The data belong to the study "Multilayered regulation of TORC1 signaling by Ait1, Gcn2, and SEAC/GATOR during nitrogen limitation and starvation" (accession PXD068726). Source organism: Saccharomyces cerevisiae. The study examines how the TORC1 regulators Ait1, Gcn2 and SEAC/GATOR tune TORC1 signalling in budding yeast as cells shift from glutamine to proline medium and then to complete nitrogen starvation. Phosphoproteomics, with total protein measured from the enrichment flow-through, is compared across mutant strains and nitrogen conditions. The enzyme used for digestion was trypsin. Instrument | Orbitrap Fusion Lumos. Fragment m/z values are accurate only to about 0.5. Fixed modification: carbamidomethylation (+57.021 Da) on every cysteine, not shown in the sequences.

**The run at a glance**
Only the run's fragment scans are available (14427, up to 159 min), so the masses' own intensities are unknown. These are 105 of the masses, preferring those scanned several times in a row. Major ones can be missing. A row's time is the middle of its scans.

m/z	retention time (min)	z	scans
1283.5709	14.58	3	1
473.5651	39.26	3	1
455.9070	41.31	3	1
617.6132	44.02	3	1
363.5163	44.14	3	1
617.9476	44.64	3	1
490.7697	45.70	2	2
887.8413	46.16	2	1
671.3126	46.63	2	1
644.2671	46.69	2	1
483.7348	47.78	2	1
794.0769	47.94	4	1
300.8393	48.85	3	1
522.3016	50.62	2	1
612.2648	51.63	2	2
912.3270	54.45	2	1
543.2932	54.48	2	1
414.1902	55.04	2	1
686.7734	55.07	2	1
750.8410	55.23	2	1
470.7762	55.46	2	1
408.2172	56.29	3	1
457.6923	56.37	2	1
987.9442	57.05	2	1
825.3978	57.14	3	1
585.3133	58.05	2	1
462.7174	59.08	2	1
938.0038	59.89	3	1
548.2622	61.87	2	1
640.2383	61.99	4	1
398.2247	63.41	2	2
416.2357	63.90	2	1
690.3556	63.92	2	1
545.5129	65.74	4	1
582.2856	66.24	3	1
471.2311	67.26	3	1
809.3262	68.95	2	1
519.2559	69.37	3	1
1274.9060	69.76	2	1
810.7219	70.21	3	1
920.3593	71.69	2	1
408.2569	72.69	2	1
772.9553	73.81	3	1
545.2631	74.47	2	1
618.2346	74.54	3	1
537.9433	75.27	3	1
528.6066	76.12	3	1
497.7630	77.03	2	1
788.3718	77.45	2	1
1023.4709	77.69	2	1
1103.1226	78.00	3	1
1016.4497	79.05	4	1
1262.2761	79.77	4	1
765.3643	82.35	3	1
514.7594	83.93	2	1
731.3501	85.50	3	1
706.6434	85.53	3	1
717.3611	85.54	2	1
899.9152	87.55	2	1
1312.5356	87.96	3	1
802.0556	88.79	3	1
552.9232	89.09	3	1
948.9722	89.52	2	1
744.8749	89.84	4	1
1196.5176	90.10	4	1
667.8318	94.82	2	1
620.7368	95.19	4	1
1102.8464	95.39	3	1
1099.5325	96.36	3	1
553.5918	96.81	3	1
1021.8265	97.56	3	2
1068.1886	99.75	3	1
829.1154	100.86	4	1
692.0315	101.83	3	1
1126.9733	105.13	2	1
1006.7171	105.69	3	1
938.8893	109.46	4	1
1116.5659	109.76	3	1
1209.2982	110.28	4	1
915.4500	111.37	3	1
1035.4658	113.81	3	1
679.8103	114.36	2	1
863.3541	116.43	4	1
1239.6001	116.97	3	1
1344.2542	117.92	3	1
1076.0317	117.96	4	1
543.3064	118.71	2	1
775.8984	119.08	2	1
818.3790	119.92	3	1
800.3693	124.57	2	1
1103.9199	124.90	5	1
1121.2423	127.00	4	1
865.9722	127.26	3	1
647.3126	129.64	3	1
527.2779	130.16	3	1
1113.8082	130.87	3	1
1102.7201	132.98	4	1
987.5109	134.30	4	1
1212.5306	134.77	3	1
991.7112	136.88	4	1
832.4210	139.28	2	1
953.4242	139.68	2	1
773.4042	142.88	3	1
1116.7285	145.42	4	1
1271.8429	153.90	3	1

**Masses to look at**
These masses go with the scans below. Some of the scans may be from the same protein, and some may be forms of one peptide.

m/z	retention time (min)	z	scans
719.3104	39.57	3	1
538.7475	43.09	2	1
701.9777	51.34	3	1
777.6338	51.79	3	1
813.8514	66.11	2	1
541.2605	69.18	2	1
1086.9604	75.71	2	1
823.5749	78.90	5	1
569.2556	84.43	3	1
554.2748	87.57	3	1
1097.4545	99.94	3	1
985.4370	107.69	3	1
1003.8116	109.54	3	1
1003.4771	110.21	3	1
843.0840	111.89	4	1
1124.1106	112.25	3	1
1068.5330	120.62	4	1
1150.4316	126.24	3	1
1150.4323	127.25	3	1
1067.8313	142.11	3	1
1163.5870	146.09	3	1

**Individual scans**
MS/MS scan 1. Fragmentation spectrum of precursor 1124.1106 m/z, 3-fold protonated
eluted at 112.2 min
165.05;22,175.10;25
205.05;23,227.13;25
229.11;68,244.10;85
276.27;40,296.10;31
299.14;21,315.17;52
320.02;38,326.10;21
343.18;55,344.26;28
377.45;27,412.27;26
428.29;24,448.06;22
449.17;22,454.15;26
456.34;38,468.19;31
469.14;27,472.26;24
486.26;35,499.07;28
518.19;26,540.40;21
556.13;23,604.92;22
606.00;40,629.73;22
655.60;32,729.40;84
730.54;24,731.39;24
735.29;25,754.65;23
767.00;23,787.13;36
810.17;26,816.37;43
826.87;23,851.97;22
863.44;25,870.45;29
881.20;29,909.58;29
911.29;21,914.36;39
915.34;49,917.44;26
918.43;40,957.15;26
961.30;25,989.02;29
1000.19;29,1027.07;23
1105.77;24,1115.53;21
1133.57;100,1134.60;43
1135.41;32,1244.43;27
Fragment assignments: y2 244.10, y3 315.17, y7 729.40, y8 816.37, y9 917.44, y11 1133.57, b2 229.11, b3 343.18, b4 456.34, y2-NH3 227.13, y11-H2O 1115.53, b3-NH3 326.10, y7 iso1 730.54, y11 iso1 1134.60
Rank 1: NNNINS(ph)NSDDDDDEFGDFQSETSPDTTAPK picked at isotope +1 (confidence 0.50) or NNNINSNS(ph)DDDDDEFGDFQSETSPDTTAPK picked at isotope +1 (confidence 0.35) or NNNINSNSDDDDDEFGDFQS(ph)ETSPDTTAPK picked at isotope +1 (confidence 0.05)
Positional isomers that this scan does not fully resolve.

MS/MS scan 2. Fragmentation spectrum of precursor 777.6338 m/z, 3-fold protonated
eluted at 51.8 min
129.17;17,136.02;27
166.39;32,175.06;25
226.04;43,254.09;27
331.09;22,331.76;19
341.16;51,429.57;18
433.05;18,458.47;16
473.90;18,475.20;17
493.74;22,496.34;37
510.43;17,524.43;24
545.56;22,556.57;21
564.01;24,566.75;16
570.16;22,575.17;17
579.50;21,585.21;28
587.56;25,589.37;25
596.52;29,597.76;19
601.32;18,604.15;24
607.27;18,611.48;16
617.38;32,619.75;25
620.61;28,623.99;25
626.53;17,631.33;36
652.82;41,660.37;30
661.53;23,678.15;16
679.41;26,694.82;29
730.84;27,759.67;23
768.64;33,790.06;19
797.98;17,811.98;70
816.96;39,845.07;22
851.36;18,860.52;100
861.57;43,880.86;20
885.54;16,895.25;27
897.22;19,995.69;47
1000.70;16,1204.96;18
Fragment assignments: y1 175.06, y4 575.17, y8²⁺ 510.43, y11²⁺ 660.37, y13²⁺ 768.64, y14²⁺ 811.98, y15²⁺ 860.52, y18-H3PO4²⁺ 995.69, b2-H2O 226.04, y2²⁺ or b3²⁺ 166.39, b3 or y2 331.09, b18²⁺ or y17²⁺ 1000.70
Rank 1: ENSNS(ph)PSSEGNEEDEAEDRR (confidence 0.90) or ENS(ph)NSPSSEGNEEDEAEDRR (confidence 0.05)
Positional isomers that this scan does not fully resolve.

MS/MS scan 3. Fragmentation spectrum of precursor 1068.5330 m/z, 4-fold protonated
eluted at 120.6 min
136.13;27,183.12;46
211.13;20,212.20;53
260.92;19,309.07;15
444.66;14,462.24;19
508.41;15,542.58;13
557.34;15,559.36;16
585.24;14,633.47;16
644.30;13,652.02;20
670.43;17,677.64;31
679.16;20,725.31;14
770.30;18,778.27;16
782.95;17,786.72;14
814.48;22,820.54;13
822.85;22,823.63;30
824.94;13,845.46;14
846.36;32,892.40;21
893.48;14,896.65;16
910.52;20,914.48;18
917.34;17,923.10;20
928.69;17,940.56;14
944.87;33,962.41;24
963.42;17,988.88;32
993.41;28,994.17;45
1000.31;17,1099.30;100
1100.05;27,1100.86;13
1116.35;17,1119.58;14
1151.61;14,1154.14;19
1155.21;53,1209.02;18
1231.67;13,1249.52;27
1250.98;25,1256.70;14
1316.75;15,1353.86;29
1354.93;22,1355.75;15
Fragment assignments: y4 508.41, y8 892.40, y10 1119.58, y11 1256.70, y12²⁺ 677.64, y17²⁺ 944.87, y20²⁺ 1099.30, b6 644.30, b11 1249.52, b8-H2O 846.36, b9-H2O or b17²⁺ 917.34, imm(Y) 136.13, y8 iso1 893.48
Rank 1: KESPTTYGAAY(ph)PYGGPLLQPNPIMPGHPHNISSPIYGIR (confidence 0.35) or KESPTTYGAAYPY(ph)GGPLLQPNPIMPGHPHNISSPIYGIR (confidence 0.20) or KES(ph)PTTYGAAYPYGGPLLQPNPIMPGHPHNISSPIYGIR (confidence 0.15) or KESPTTY(ph)GAAYPYGGPLLQPNPIMPGHPHNISSPIYGIR (confidence 0.10) or other (confidence 0.20)
Positional isomers that this scan does not fully resolve.

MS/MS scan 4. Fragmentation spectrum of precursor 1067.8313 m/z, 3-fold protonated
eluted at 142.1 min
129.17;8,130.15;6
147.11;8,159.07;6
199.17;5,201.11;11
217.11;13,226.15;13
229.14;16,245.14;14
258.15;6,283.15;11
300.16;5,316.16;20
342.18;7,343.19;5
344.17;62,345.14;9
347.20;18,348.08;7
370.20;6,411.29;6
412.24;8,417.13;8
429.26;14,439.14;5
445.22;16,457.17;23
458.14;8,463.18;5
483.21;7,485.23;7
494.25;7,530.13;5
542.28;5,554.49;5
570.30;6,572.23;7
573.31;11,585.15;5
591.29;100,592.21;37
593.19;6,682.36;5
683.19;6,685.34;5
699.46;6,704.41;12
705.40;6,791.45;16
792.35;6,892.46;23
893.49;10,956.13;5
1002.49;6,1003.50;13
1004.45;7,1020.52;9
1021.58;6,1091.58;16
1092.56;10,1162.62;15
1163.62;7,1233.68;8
Fragment assignments: y1 147.11, y3 347.20, y4 494.25, y5 591.29, y6 704.41, y7 791.45, y8 892.46, y9 1020.52, y10 1091.58, y11 1162.62, y12 1233.68, b2 229.14, b3 344.17, b4 457.17, b5 570.30, b6 685.34, y1-H2O 129.17, y2-H2O 258.15, y5-H2O 573.31, y9-H2O 1002.49, y9-NH3 1003.50, b4-H2O 439.14, a2 201.11, a3 316.16, a4 429.26, imm(W) 159.07, b4 iso1 458.14, y5 iso1 592.21, y6 iso1 705.40, y7 iso1 792.35, y8 iso1 893.49, y9-NH3 iso1 1004.45, y9 iso1 1021.58, y10 iso1 1092.56, y11 iso1 1163.62
Rank 1: IDDLLDWDGPKS(ph)DTDTTAAAQTSLPFAEK (confidence 0.35) or IDDLLDWDGPKSDT(ph)DTTAAAQTSLPFAEK (confidence 0.25) or IDDLLDWDGPKSDTDT(ph)TAAAQTSLPFAEK (confidence 0.20) or IDDLLDWDGPKSDTDTT(ph)AAAQTSLPFAEK (confidence 0.20)
Positional isomers that this scan does not fully resolve.

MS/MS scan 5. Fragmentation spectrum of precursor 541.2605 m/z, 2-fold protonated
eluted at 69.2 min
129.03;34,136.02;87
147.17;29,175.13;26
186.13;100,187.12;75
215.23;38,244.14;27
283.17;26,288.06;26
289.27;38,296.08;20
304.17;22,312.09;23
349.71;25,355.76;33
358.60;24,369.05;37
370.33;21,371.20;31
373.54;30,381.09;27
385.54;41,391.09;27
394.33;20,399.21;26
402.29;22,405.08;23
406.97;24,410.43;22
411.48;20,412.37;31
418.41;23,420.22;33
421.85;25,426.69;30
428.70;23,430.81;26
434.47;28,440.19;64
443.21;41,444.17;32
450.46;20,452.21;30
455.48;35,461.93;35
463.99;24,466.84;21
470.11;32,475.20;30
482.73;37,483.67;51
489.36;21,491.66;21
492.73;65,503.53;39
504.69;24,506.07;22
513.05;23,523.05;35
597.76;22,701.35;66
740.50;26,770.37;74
Fragment assignments: y1 175.13, y2 288.06, y3 402.29, y4 503.53, y6 701.35, b3 381.09, y7-H3PO4 770.37, b3-H3PO4 283.17, a2 186.13, precursor-H3PO4²⁺ 492.73
Rank 1: NVS(ph)PTTNLR (confidence 0.98)

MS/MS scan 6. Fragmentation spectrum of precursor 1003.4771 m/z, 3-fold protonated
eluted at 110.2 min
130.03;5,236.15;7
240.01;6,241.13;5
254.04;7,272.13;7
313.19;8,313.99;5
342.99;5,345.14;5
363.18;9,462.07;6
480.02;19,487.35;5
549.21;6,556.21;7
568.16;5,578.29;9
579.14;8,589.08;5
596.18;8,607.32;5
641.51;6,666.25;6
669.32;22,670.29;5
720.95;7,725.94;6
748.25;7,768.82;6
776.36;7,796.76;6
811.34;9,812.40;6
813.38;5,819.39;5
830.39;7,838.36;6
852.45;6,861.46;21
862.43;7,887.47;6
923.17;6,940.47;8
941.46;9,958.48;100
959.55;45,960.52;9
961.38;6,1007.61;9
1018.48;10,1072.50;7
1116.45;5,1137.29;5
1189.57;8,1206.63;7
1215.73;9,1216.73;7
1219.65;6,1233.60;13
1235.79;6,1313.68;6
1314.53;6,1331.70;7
Fragment assignments: y3 363.18, y5 549.21, y8 861.46, y9 958.48, y9²⁺ 480.02, b4 487.35, b9 1116.45, b11 1331.70, b15²⁺ 852.45, y3-H2O 345.14, y9-H2O 940.47, y9-NH3 941.46, b5-H2O 556.21, b6-H2O 669.32, b9-H3PO4 1018.48, b11-H3PO4 1233.60, y8 iso1 862.43, y9 iso1 959.55
Rank 1: TRTQSIS(ph)FDNTPSSTSFIPPTNSVSEK (confidence 0.35) or TRTQS(ph)ISFDNTPSSTSFIPPTNSVSEK (confidence 0.35) or T(ph)RTQSISFDNTPSSTSFIPPTNSVSEK (confidence 0.10) or TRT(ph)QSISFDNTPSSTSFIPPTNSVSEK (confidence 0.05)
Positional isomers that this scan does not fully resolve.

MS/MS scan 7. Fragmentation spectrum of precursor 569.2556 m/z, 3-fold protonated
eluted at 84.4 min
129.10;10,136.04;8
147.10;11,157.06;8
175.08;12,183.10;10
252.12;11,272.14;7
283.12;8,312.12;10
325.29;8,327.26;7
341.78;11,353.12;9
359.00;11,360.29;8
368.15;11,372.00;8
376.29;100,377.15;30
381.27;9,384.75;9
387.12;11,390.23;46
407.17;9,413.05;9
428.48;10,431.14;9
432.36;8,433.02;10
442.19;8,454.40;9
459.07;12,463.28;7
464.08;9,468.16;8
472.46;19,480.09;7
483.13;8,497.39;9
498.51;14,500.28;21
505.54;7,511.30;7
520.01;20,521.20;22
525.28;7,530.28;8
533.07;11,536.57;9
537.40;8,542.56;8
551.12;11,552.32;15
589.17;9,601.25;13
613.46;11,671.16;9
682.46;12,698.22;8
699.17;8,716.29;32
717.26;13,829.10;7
Fragment assignments: y1 175.08, y2 312.12, y4 601.25, y5 716.29, b2 272.14, b3 387.12, b4 500.28, b6-H3PO4²⁺ 341.78, b7-H3PO4²⁺ 390.23, a1 129.10, y1-H2O or y2²⁺ 157.06, y5-H2O or b11²⁺ 698.22, precursor-H3PO4³⁺ 536.57, y5 iso1 717.26
Rank 1: RDDILS(ph)PIDCEHR (confidence 0.99)

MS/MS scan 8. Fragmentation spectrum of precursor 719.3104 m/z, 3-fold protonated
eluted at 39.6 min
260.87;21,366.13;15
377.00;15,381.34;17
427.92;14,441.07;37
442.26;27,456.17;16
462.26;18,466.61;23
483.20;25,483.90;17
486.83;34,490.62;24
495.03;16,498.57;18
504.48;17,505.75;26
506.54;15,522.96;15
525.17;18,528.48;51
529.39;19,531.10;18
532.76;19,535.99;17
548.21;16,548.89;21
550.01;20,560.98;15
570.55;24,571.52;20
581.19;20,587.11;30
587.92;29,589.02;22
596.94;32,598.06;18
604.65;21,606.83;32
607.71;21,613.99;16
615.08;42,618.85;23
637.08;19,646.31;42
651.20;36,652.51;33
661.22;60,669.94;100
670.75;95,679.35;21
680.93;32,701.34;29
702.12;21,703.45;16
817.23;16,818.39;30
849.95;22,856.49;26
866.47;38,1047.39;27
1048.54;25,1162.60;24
Fragment assignments: y6 651.20, y8 866.47, y12²⁺ 669.94, b4 441.07, b5 528.48, b6 615.08, b8 817.23, b9²⁺ 466.61, b10 1047.39, b11 1162.60, b5 iso1 529.39
Rank 1: RGNLSSSDDDDQSQTDNSSK (confidence 0.99)

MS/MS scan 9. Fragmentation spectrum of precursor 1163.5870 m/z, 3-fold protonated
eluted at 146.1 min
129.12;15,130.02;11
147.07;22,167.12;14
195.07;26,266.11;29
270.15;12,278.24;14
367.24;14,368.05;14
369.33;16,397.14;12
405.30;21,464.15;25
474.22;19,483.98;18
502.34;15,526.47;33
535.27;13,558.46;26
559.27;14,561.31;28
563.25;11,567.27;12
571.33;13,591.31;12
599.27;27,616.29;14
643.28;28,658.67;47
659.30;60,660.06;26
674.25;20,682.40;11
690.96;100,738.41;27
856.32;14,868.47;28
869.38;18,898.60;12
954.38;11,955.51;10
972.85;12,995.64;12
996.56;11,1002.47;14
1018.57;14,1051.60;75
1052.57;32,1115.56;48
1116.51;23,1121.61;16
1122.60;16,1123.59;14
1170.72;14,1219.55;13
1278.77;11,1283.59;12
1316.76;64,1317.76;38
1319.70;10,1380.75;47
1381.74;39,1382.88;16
Fragment assignments: y1 147.07, y6 643.28, y9 1018.57, y10 1115.56, y10²⁺ 558.46, y12 1283.59, y13 1380.75, y13²⁺ 690.96, b3 368.05, b6 659.30, y1-H2O 129.12, b3-H3PO4 270.15, b4-H3PO4 367.24, b5-H3PO4 464.15, b6-H3PO4 561.31, b9-H3PO4 868.47, b9-H3PO4 iso1 869.38, y10 iso1 1116.51, y13 iso1 1381.74
Rank 1: GET(ph)PPPPPLPSVLSSSTDGVIPPAPPMM(ox)PASQIK (confidence 0.45) or GET(ph)PPPPPLPSVLSSSTDGVIPPAPPM(ox)MPASQIK (confidence 0.35) or other (confidence 0.20)
Positional isomers that this scan does not fully resolve.

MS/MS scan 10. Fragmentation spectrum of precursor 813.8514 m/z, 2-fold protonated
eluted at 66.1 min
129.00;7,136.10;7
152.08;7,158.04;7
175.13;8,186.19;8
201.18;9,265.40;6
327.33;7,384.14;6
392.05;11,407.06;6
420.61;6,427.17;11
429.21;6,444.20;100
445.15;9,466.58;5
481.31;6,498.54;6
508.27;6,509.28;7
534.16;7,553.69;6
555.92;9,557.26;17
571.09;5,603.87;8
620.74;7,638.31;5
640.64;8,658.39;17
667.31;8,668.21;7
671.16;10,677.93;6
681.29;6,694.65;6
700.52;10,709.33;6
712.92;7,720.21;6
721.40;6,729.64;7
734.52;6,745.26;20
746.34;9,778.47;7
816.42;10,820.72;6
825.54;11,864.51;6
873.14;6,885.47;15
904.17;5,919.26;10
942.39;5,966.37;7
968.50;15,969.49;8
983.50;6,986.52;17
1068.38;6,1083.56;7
Fragment assignments: y1 175.13, y4 444.20, y5 557.26, y6 658.39, y7 745.26, y8 816.42, y9 983.50, y13²⁺ 721.40, b3 186.19, b5 429.21, y4-NH3 427.17, y9-H3PO4 885.47, y9-NH3 966.37, y10-H3PO4 986.52, y4 iso1 445.15, y7 iso1 746.34
Rank 1: GGAENNTS(ph)ASTLPGDR (confidence 0.95)

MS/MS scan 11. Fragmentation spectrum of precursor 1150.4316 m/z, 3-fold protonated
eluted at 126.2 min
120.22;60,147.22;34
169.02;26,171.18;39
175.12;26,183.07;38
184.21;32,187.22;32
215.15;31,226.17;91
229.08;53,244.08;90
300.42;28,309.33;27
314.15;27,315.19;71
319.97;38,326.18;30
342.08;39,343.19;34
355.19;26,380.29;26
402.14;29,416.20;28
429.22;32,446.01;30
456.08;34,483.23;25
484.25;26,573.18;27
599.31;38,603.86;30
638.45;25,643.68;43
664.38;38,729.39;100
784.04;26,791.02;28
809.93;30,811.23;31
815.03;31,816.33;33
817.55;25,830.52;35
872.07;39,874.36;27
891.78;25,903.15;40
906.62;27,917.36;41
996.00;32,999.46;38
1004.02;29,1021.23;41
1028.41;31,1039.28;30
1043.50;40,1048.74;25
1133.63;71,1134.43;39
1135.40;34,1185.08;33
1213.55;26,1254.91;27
Fragment assignments: y1 147.22, y2 244.08, y3 315.19, y4 416.20, y7 729.39, y8 816.33, y9 917.36, y11 1133.63, y15²⁺ 791.02, b2 229.08, b4 456.08, b17²⁺ 1021.23, y2-H2O 226.17, b3-NH3 326.18, imm(F) 120.22
Rank 1: NNNINS(ph)NS(ph)DDDDDEFGDFQSETSPDTTAPK (confidence 0.50) or NNNINS(ph)NSDDDDDEFGDFQS(ph)ETSPDTTAPK (confidence 0.15) or NNNINSNS(ph)DDDDDEFGDFQS(ph)ETSPDTTAPK (confidence 0.15) or other (confidence 0.20)
Positional isomers that this scan does not fully resolve.

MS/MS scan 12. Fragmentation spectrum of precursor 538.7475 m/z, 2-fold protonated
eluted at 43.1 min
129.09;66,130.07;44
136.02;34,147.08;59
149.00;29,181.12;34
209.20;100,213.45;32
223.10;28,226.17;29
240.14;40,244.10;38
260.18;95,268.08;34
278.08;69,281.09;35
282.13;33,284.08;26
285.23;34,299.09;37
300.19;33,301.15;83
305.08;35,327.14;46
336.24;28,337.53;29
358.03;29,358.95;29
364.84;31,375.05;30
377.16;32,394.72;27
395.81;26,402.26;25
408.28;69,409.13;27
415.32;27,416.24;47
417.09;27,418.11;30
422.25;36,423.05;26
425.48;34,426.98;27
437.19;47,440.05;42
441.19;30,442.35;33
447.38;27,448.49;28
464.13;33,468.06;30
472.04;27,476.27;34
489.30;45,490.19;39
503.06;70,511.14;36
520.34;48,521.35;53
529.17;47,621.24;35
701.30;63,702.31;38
Fragment assignments: y1 147.08, y2 260.18, y4 476.27, y6 701.30, b2 209.20, y1-H2O 129.09, b3-H3PO4 278.08, b3-H2O 358.03, a2 181.12, y3 or b4-H3PO4 375.05
Rank 1: AHS(ph)PQTDLK (confidence 0.99)

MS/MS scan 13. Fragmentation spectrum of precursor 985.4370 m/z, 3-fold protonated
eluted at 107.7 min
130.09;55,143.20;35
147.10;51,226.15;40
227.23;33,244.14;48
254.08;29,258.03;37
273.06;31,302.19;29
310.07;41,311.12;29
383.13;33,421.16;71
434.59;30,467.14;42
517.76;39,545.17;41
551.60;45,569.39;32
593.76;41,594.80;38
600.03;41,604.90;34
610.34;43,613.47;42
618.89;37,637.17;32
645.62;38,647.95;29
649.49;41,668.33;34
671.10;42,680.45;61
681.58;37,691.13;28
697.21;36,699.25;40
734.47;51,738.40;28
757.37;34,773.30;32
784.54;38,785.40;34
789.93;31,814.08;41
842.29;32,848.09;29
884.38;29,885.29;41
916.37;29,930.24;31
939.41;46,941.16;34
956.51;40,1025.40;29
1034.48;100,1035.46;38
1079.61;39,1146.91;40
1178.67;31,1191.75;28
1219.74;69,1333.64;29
Fragment assignments: y1 147.10, y2 310.07, y4 551.60, y5 680.45, y8 1034.48, y10 1219.74, y11 1333.64, y15²⁺ 916.37, b3 273.06, b9 956.51, b16-H3PO4²⁺ 848.09, b10-H3PO4 or b19-H3PO4²⁺ 1025.40, y8 iso1 1035.46
Rank 1: GQSALNRDNS(ph)FAS(ph)INGQPEQELQYK (confidence 0.95)

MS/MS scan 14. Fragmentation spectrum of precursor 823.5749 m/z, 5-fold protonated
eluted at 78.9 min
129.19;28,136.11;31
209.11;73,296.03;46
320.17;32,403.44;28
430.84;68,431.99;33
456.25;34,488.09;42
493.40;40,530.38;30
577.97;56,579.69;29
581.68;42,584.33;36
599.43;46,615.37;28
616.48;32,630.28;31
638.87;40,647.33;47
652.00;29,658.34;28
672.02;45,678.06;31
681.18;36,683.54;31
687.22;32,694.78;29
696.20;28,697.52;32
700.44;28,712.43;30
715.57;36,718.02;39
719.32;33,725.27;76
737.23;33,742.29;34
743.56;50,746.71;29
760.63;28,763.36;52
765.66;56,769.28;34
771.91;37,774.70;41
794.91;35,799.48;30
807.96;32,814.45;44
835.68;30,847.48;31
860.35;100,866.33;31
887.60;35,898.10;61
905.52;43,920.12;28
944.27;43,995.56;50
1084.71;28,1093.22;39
Fragment assignments: y6 763.36, y7 860.35, b2 209.11, b3 296.03, b7 737.23, b18²⁺ 995.56
Rank 1: AHSPQTDLKDDHDESTPDPQSKS(ph)PNGSTSIPMIENEK picked at isotope +1 (confidence 0.30) or AHSPQTDLKDDHDESTPDPQS(ph)KSPNGSTSIPMIENEK picked at isotope +1 (confidence 0.20) or AHSPQTDLKDDHDEST(ph)PDPQSKSPNGSTSIPMIENEK picked at isotope +1 (confidence 0.15) or AHSPQTDLKDDHDES(ph)TPDPQSKSPNGSTSIPMIENEK picked at isotope +1 (confidence 0.05) or other (confidence 0.30)
Positional isomers that this scan does not fully resolve.

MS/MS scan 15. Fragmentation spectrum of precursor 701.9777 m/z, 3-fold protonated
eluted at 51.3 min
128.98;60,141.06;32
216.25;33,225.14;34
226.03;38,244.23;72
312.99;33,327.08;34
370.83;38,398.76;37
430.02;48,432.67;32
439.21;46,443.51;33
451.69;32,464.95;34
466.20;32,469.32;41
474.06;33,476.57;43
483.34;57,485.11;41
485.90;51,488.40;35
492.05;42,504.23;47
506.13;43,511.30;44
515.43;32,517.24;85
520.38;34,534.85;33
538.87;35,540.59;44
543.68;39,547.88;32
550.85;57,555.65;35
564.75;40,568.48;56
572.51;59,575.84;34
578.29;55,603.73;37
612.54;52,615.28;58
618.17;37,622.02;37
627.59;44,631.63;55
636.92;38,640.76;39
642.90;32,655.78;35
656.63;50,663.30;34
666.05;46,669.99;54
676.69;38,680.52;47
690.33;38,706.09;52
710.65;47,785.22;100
Fragment assignments: y2 244.23, y7 785.22, b5 578.29
Rank 1: ANS(ph)PKKPSDGTGVSASDT(ph)PK (confidence 0.30) or ANSPKKPSDGTGVS(ph)ASDT(ph)PK (confidence 0.05) or ANSPKKPSDGTGVSAS(ph)DT(ph)PK (confidence 0.05) or ANSPKKPSDGT(ph)GVSASDT(ph)PK (confidence 0.05) or other (confidence 0.55)
Positional isomers that this scan does not fully resolve.

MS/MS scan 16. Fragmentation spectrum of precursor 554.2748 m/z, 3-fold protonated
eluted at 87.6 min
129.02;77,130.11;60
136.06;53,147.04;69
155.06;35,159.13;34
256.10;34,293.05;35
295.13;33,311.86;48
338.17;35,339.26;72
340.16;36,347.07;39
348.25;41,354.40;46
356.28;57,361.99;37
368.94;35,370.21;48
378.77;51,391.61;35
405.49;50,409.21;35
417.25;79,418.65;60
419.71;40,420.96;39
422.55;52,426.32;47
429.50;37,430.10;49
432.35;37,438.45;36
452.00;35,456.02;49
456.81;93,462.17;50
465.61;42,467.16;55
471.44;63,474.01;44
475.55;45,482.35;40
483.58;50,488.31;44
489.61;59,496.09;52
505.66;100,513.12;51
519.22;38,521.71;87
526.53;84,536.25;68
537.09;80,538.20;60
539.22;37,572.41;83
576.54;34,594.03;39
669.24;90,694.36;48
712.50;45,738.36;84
Fragment assignments: y1 147.04, y5 572.41, y7²⁺ 418.65, b2 159.13, b5 488.31, b11²⁺ 594.03, y8²⁺ or y4 475.55, precursor-H3PO4³⁺ 521.71
Rank 1: ASELSHSLPS(ph)PSQIK (confidence 0.85) or ASELS(ph)HSLPSPSQIK (confidence 0.05)
Positional isomers that this scan does not fully resolve.

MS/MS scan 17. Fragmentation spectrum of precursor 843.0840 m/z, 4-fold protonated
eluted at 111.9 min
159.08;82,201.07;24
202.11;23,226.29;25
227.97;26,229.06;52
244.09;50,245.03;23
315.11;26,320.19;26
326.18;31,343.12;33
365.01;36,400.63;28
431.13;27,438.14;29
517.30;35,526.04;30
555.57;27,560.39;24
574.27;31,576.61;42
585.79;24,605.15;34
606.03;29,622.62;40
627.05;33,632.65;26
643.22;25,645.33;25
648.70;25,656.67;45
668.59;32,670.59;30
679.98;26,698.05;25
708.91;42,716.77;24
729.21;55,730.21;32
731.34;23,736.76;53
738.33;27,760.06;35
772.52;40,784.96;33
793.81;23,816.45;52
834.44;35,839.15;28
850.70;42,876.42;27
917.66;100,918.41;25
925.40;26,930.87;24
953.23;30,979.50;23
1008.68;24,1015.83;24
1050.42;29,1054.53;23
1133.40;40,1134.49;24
Fragment assignments: y2 244.09, y5 517.30, y7 729.21, y8 816.45, y9 917.66, y11 1133.40, b2 229.06, b3 343.12, b4-H2O 438.14, a2 201.07, y3 or a3 315.11, y7 iso1 730.21, y11 iso1 1134.49
Rank 1: NNNINS(ph)NSDDDDDEFGDFQSETSPDTTAPK (confidence 0.55) or NNNINSNS(ph)DDDDDEFGDFQSETSPDTTAPK (confidence 0.30) or NNNINSNSDDDDDEFGDFQS(ph)ETSPDTTAPK (confidence 0.05)
Positional isomers that this scan does not fully resolve.

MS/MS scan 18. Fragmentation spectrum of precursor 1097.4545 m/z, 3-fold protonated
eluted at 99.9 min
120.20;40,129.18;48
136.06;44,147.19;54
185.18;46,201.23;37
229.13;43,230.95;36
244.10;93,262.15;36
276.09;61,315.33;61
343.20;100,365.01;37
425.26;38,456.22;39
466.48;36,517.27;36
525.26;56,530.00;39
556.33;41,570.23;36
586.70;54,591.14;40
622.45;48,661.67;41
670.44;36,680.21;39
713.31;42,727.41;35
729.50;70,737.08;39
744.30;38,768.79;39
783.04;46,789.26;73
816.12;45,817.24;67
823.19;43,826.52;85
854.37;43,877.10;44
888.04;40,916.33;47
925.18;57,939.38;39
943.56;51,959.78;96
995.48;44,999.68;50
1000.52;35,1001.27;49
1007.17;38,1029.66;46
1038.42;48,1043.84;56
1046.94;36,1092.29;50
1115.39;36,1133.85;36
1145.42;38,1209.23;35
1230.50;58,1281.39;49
Fragment assignments: y1 147.19, y2 244.10, y3 315.33, y5 517.27, y7 729.50, b2 229.13, b3 343.20, b4 456.22, b5 570.23, b23²⁺ 1281.39, y1-H2O 129.18, a2 201.23, imm(F) 120.20
Rank 1: NNNINSNSDDDDDEFGDFQSETSPDTTAPK picked at isotope +1 (confidence 0.90)

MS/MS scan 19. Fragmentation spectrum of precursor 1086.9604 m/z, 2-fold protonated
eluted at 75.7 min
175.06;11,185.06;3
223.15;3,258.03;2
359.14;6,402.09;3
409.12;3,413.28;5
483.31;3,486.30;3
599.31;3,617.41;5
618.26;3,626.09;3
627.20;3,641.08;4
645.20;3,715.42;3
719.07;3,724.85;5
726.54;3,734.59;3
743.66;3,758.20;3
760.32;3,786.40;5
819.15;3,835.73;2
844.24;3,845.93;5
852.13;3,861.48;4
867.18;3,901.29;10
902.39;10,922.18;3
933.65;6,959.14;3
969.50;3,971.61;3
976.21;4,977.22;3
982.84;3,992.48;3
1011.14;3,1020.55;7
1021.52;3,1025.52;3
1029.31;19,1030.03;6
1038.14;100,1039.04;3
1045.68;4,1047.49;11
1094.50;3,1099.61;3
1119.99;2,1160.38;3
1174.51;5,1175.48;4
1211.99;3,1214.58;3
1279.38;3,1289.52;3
Fragment assignments: y1 175.06, y3 359.14, y5 617.41, y7 861.48, y8 976.21, b4 486.30, b8 786.40, b9 901.29, y10-H3PO4 1174.51, y11-H3PO4 1289.52, b6-NH3 627.20, b11-H3PO4 1099.61, b12-H3PO4 1214.58, precursor-H3PO4²⁺ 1038.14, y8 iso1 977.22, y10-H3PO4 iso1 1175.48
Rank 1: RSLEASAADES(ph)DEDEEAIR (confidence 0.99)

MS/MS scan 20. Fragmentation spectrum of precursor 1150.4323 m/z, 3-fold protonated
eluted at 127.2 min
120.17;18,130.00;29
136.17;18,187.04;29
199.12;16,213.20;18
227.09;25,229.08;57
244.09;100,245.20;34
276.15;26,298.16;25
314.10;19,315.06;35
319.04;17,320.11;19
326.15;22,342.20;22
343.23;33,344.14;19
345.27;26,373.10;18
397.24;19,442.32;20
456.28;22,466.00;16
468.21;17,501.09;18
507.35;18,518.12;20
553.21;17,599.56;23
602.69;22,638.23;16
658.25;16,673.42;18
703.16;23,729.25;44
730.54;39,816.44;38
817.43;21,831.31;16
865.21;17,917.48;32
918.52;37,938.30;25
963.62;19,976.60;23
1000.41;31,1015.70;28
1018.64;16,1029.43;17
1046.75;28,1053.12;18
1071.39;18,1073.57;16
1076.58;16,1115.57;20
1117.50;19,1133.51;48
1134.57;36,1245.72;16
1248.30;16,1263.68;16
Fragment assignments: y2 244.09, y7 729.25, y8 816.44, y9 917.48, y10 1046.75, y11 1133.51, b2 229.08, b3 343.23, b4 456.28, b10 1248.30, y1-NH3 130.00, y2-NH3 227.09, y3-NH3 298.16, y10-NH3 1029.43, y11-H2O 1115.57, b3-NH3 326.15, b5-NH3 553.21, b8-H2O 1000.41, y3 or a3 315.06, imm(F) 120.17, y8 iso1 817.43, y11 iso1 1134.57
Rank 1: NNNINS(ph)NS(ph)DDDDDEFGDFQSETSPDTTAPK (confidence 0.75) or NNNINS(ph)NSDDDDDEFGDFQS(ph)ETSPDTTAPK (confidence 0.10) or NNNINSNS(ph)DDDDDEFGDFQS(ph)ETSPDTTAPK (confidence 0.05)
Positional isomers that this scan does not fully resolve.

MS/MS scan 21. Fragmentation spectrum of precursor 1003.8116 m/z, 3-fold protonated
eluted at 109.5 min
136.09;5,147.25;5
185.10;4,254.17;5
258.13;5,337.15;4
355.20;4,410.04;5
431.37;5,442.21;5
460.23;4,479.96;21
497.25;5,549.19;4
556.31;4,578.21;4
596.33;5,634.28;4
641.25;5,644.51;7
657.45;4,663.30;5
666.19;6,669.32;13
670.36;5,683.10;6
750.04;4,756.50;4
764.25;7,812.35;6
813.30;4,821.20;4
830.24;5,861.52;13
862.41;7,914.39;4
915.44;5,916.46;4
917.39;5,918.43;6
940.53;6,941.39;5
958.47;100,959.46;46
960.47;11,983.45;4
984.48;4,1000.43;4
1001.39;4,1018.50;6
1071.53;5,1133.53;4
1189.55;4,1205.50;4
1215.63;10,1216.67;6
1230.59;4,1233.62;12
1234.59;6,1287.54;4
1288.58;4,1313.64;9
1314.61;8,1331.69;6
Fragment assignments: y1 147.25, y5 549.19, y6 663.30, y7 764.25, y8 861.52, y9 958.47, y9²⁺ 479.96, y10 1071.53, b11 1331.69, y9-H2O 940.53, y12-NH3 1288.58, b5-H3PO4 556.31, b6-H3PO4 669.32, b7-H3PO4 756.50, b8-H2O 983.45, b9-H3PO4 1018.50, b11-H3PO4 1233.62, b11-H2O 1313.64, b6-H3PO4 iso1 670.36, y8 iso1 862.41, y9 iso1 959.46, b11-H3PO4 iso1 1234.59, b11-H2O iso1 1314.61
Rank 1: TRTQS(ph)ISFDNTPSSTSFIPPTNSVSEK picked at isotope +1 (confidence 0.35) or T(ph)RTQSISFDNTPSSTSFIPPTNSVSEK picked at isotope +1 (confidence 0.25) or TRT(ph)QSISFDNTPSSTSFIPPTNSVSEK picked at isotope +1 (confidence 0.20) or TRTQSIS(ph)FDNTPSSTSFIPPTNSVSEK picked at isotope +1 (confidence 0.15)
Positional isomers that this scan does not fully resolve.

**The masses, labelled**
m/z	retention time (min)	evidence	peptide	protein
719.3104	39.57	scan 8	RGNLSSSDDDDQSQTDNSSK	YGR250C
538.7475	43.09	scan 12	AHS(ph)PQTDLK	NUP100
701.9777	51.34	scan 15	ANS(ph)PKKPSDGTGVSASDT(ph)PK (only a guess)	TAF4, if the peptide is right
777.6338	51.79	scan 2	ENSNS(ph)PSSEGNEEDEAEDRR (site uncertain)	BNI1
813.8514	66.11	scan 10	GGAENNTS(ph)ASTLPGDR	BNI1
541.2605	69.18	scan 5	NVS(ph)PTTNLR	TAF4
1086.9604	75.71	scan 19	RSLEASAADES(ph)DEDEEAIR	TOF1
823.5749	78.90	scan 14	AHSPQTDLKDDHDESTPDPQSKS(ph)PNGSTSIPMIENEK picked at isotope +1 (only a guess)	NUP100, if the peptide is right
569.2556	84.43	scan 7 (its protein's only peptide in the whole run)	RDDILS(ph)PIDCEHR	TCD1 (rests on one peptide)
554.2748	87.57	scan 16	ASELSHSLPS(ph)PSQIK (site uncertain)	TAF4
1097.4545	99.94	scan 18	NNNINSNSDDDDDEFGDFQSETSPDTTAPK picked at isotope +1	ENT5
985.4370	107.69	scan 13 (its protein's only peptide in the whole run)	GQSALNRDNS(ph)FAS(ph)INGQPEQELQYK	RTT106 (rests on one peptide)
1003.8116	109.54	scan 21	TRTQS(ph)ISFDNTPSSTSFIPPTNSVSEK picked at isotope +1 (site uncertain)	PUF4
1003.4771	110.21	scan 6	TRTQSIS(ph)FDNTPSSTSFIPPTNSVSEK (site uncertain)	PUF4
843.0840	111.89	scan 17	NNNINS(ph)NSDDDDDEFGDFQSETSPDTTAPK (site uncertain)	ENT5
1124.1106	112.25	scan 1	NNNINS(ph)NSDDDDDEFGDFQSETSPDTTAPK picked at isotope +1 (site uncertain)	ENT5
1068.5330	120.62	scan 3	KESPTTYGAAY(ph)PYGGPLLQPNPIMPGHPHNISSPIYGIR (site uncertain)	PUF4
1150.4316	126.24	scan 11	NNNINS(ph)NS(ph)DDDDDEFGDFQSETSPDTTAPK (uncertain)	ENT5, if the peptide is right
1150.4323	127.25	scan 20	NNNINS(ph)NS(ph)DDDDDEFGDFQSETSPDTTAPK (site uncertain)	ENT5
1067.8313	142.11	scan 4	IDDLLDWDGPKS(ph)DTDTTAAAQTSLPFAEK (site uncertain)	ENT5
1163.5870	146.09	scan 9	GET(ph)PPPPPLPSVLSSSTDGVIPPAPPMM(ox)PASQIK (only a guess)	BNI1, if the peptide is right

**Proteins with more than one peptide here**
- Scans 1, 4, 17, 18 and 20: 2 peptides of Epsin-5 (ENT5, Q03769). These scans cover residues 317-346 and 352-380 of its 411 residues. Scan 11 may belong here too.
- Scans 2 and 10: 2 peptides of Protein BNI1 (BNI1, P41832). These scans cover residues 318-333 and 1779-1798 of its 1953 residues. Scan 9 may belong here too.
- Scans 3, 6 and 21: 2 peptides of Pumilio homology domain family member 4 (PUF4, P25339). These scans cover residues 250-276 and 298-336 of its 888 residues.
- Scans 5 and 16: 2 peptides of Transcription initiation factor TFIID subunit 4 (TAF4, P50105). These scans cover residues 40-54 and 78-86 of its 388 residues. Scan 15 may belong here too.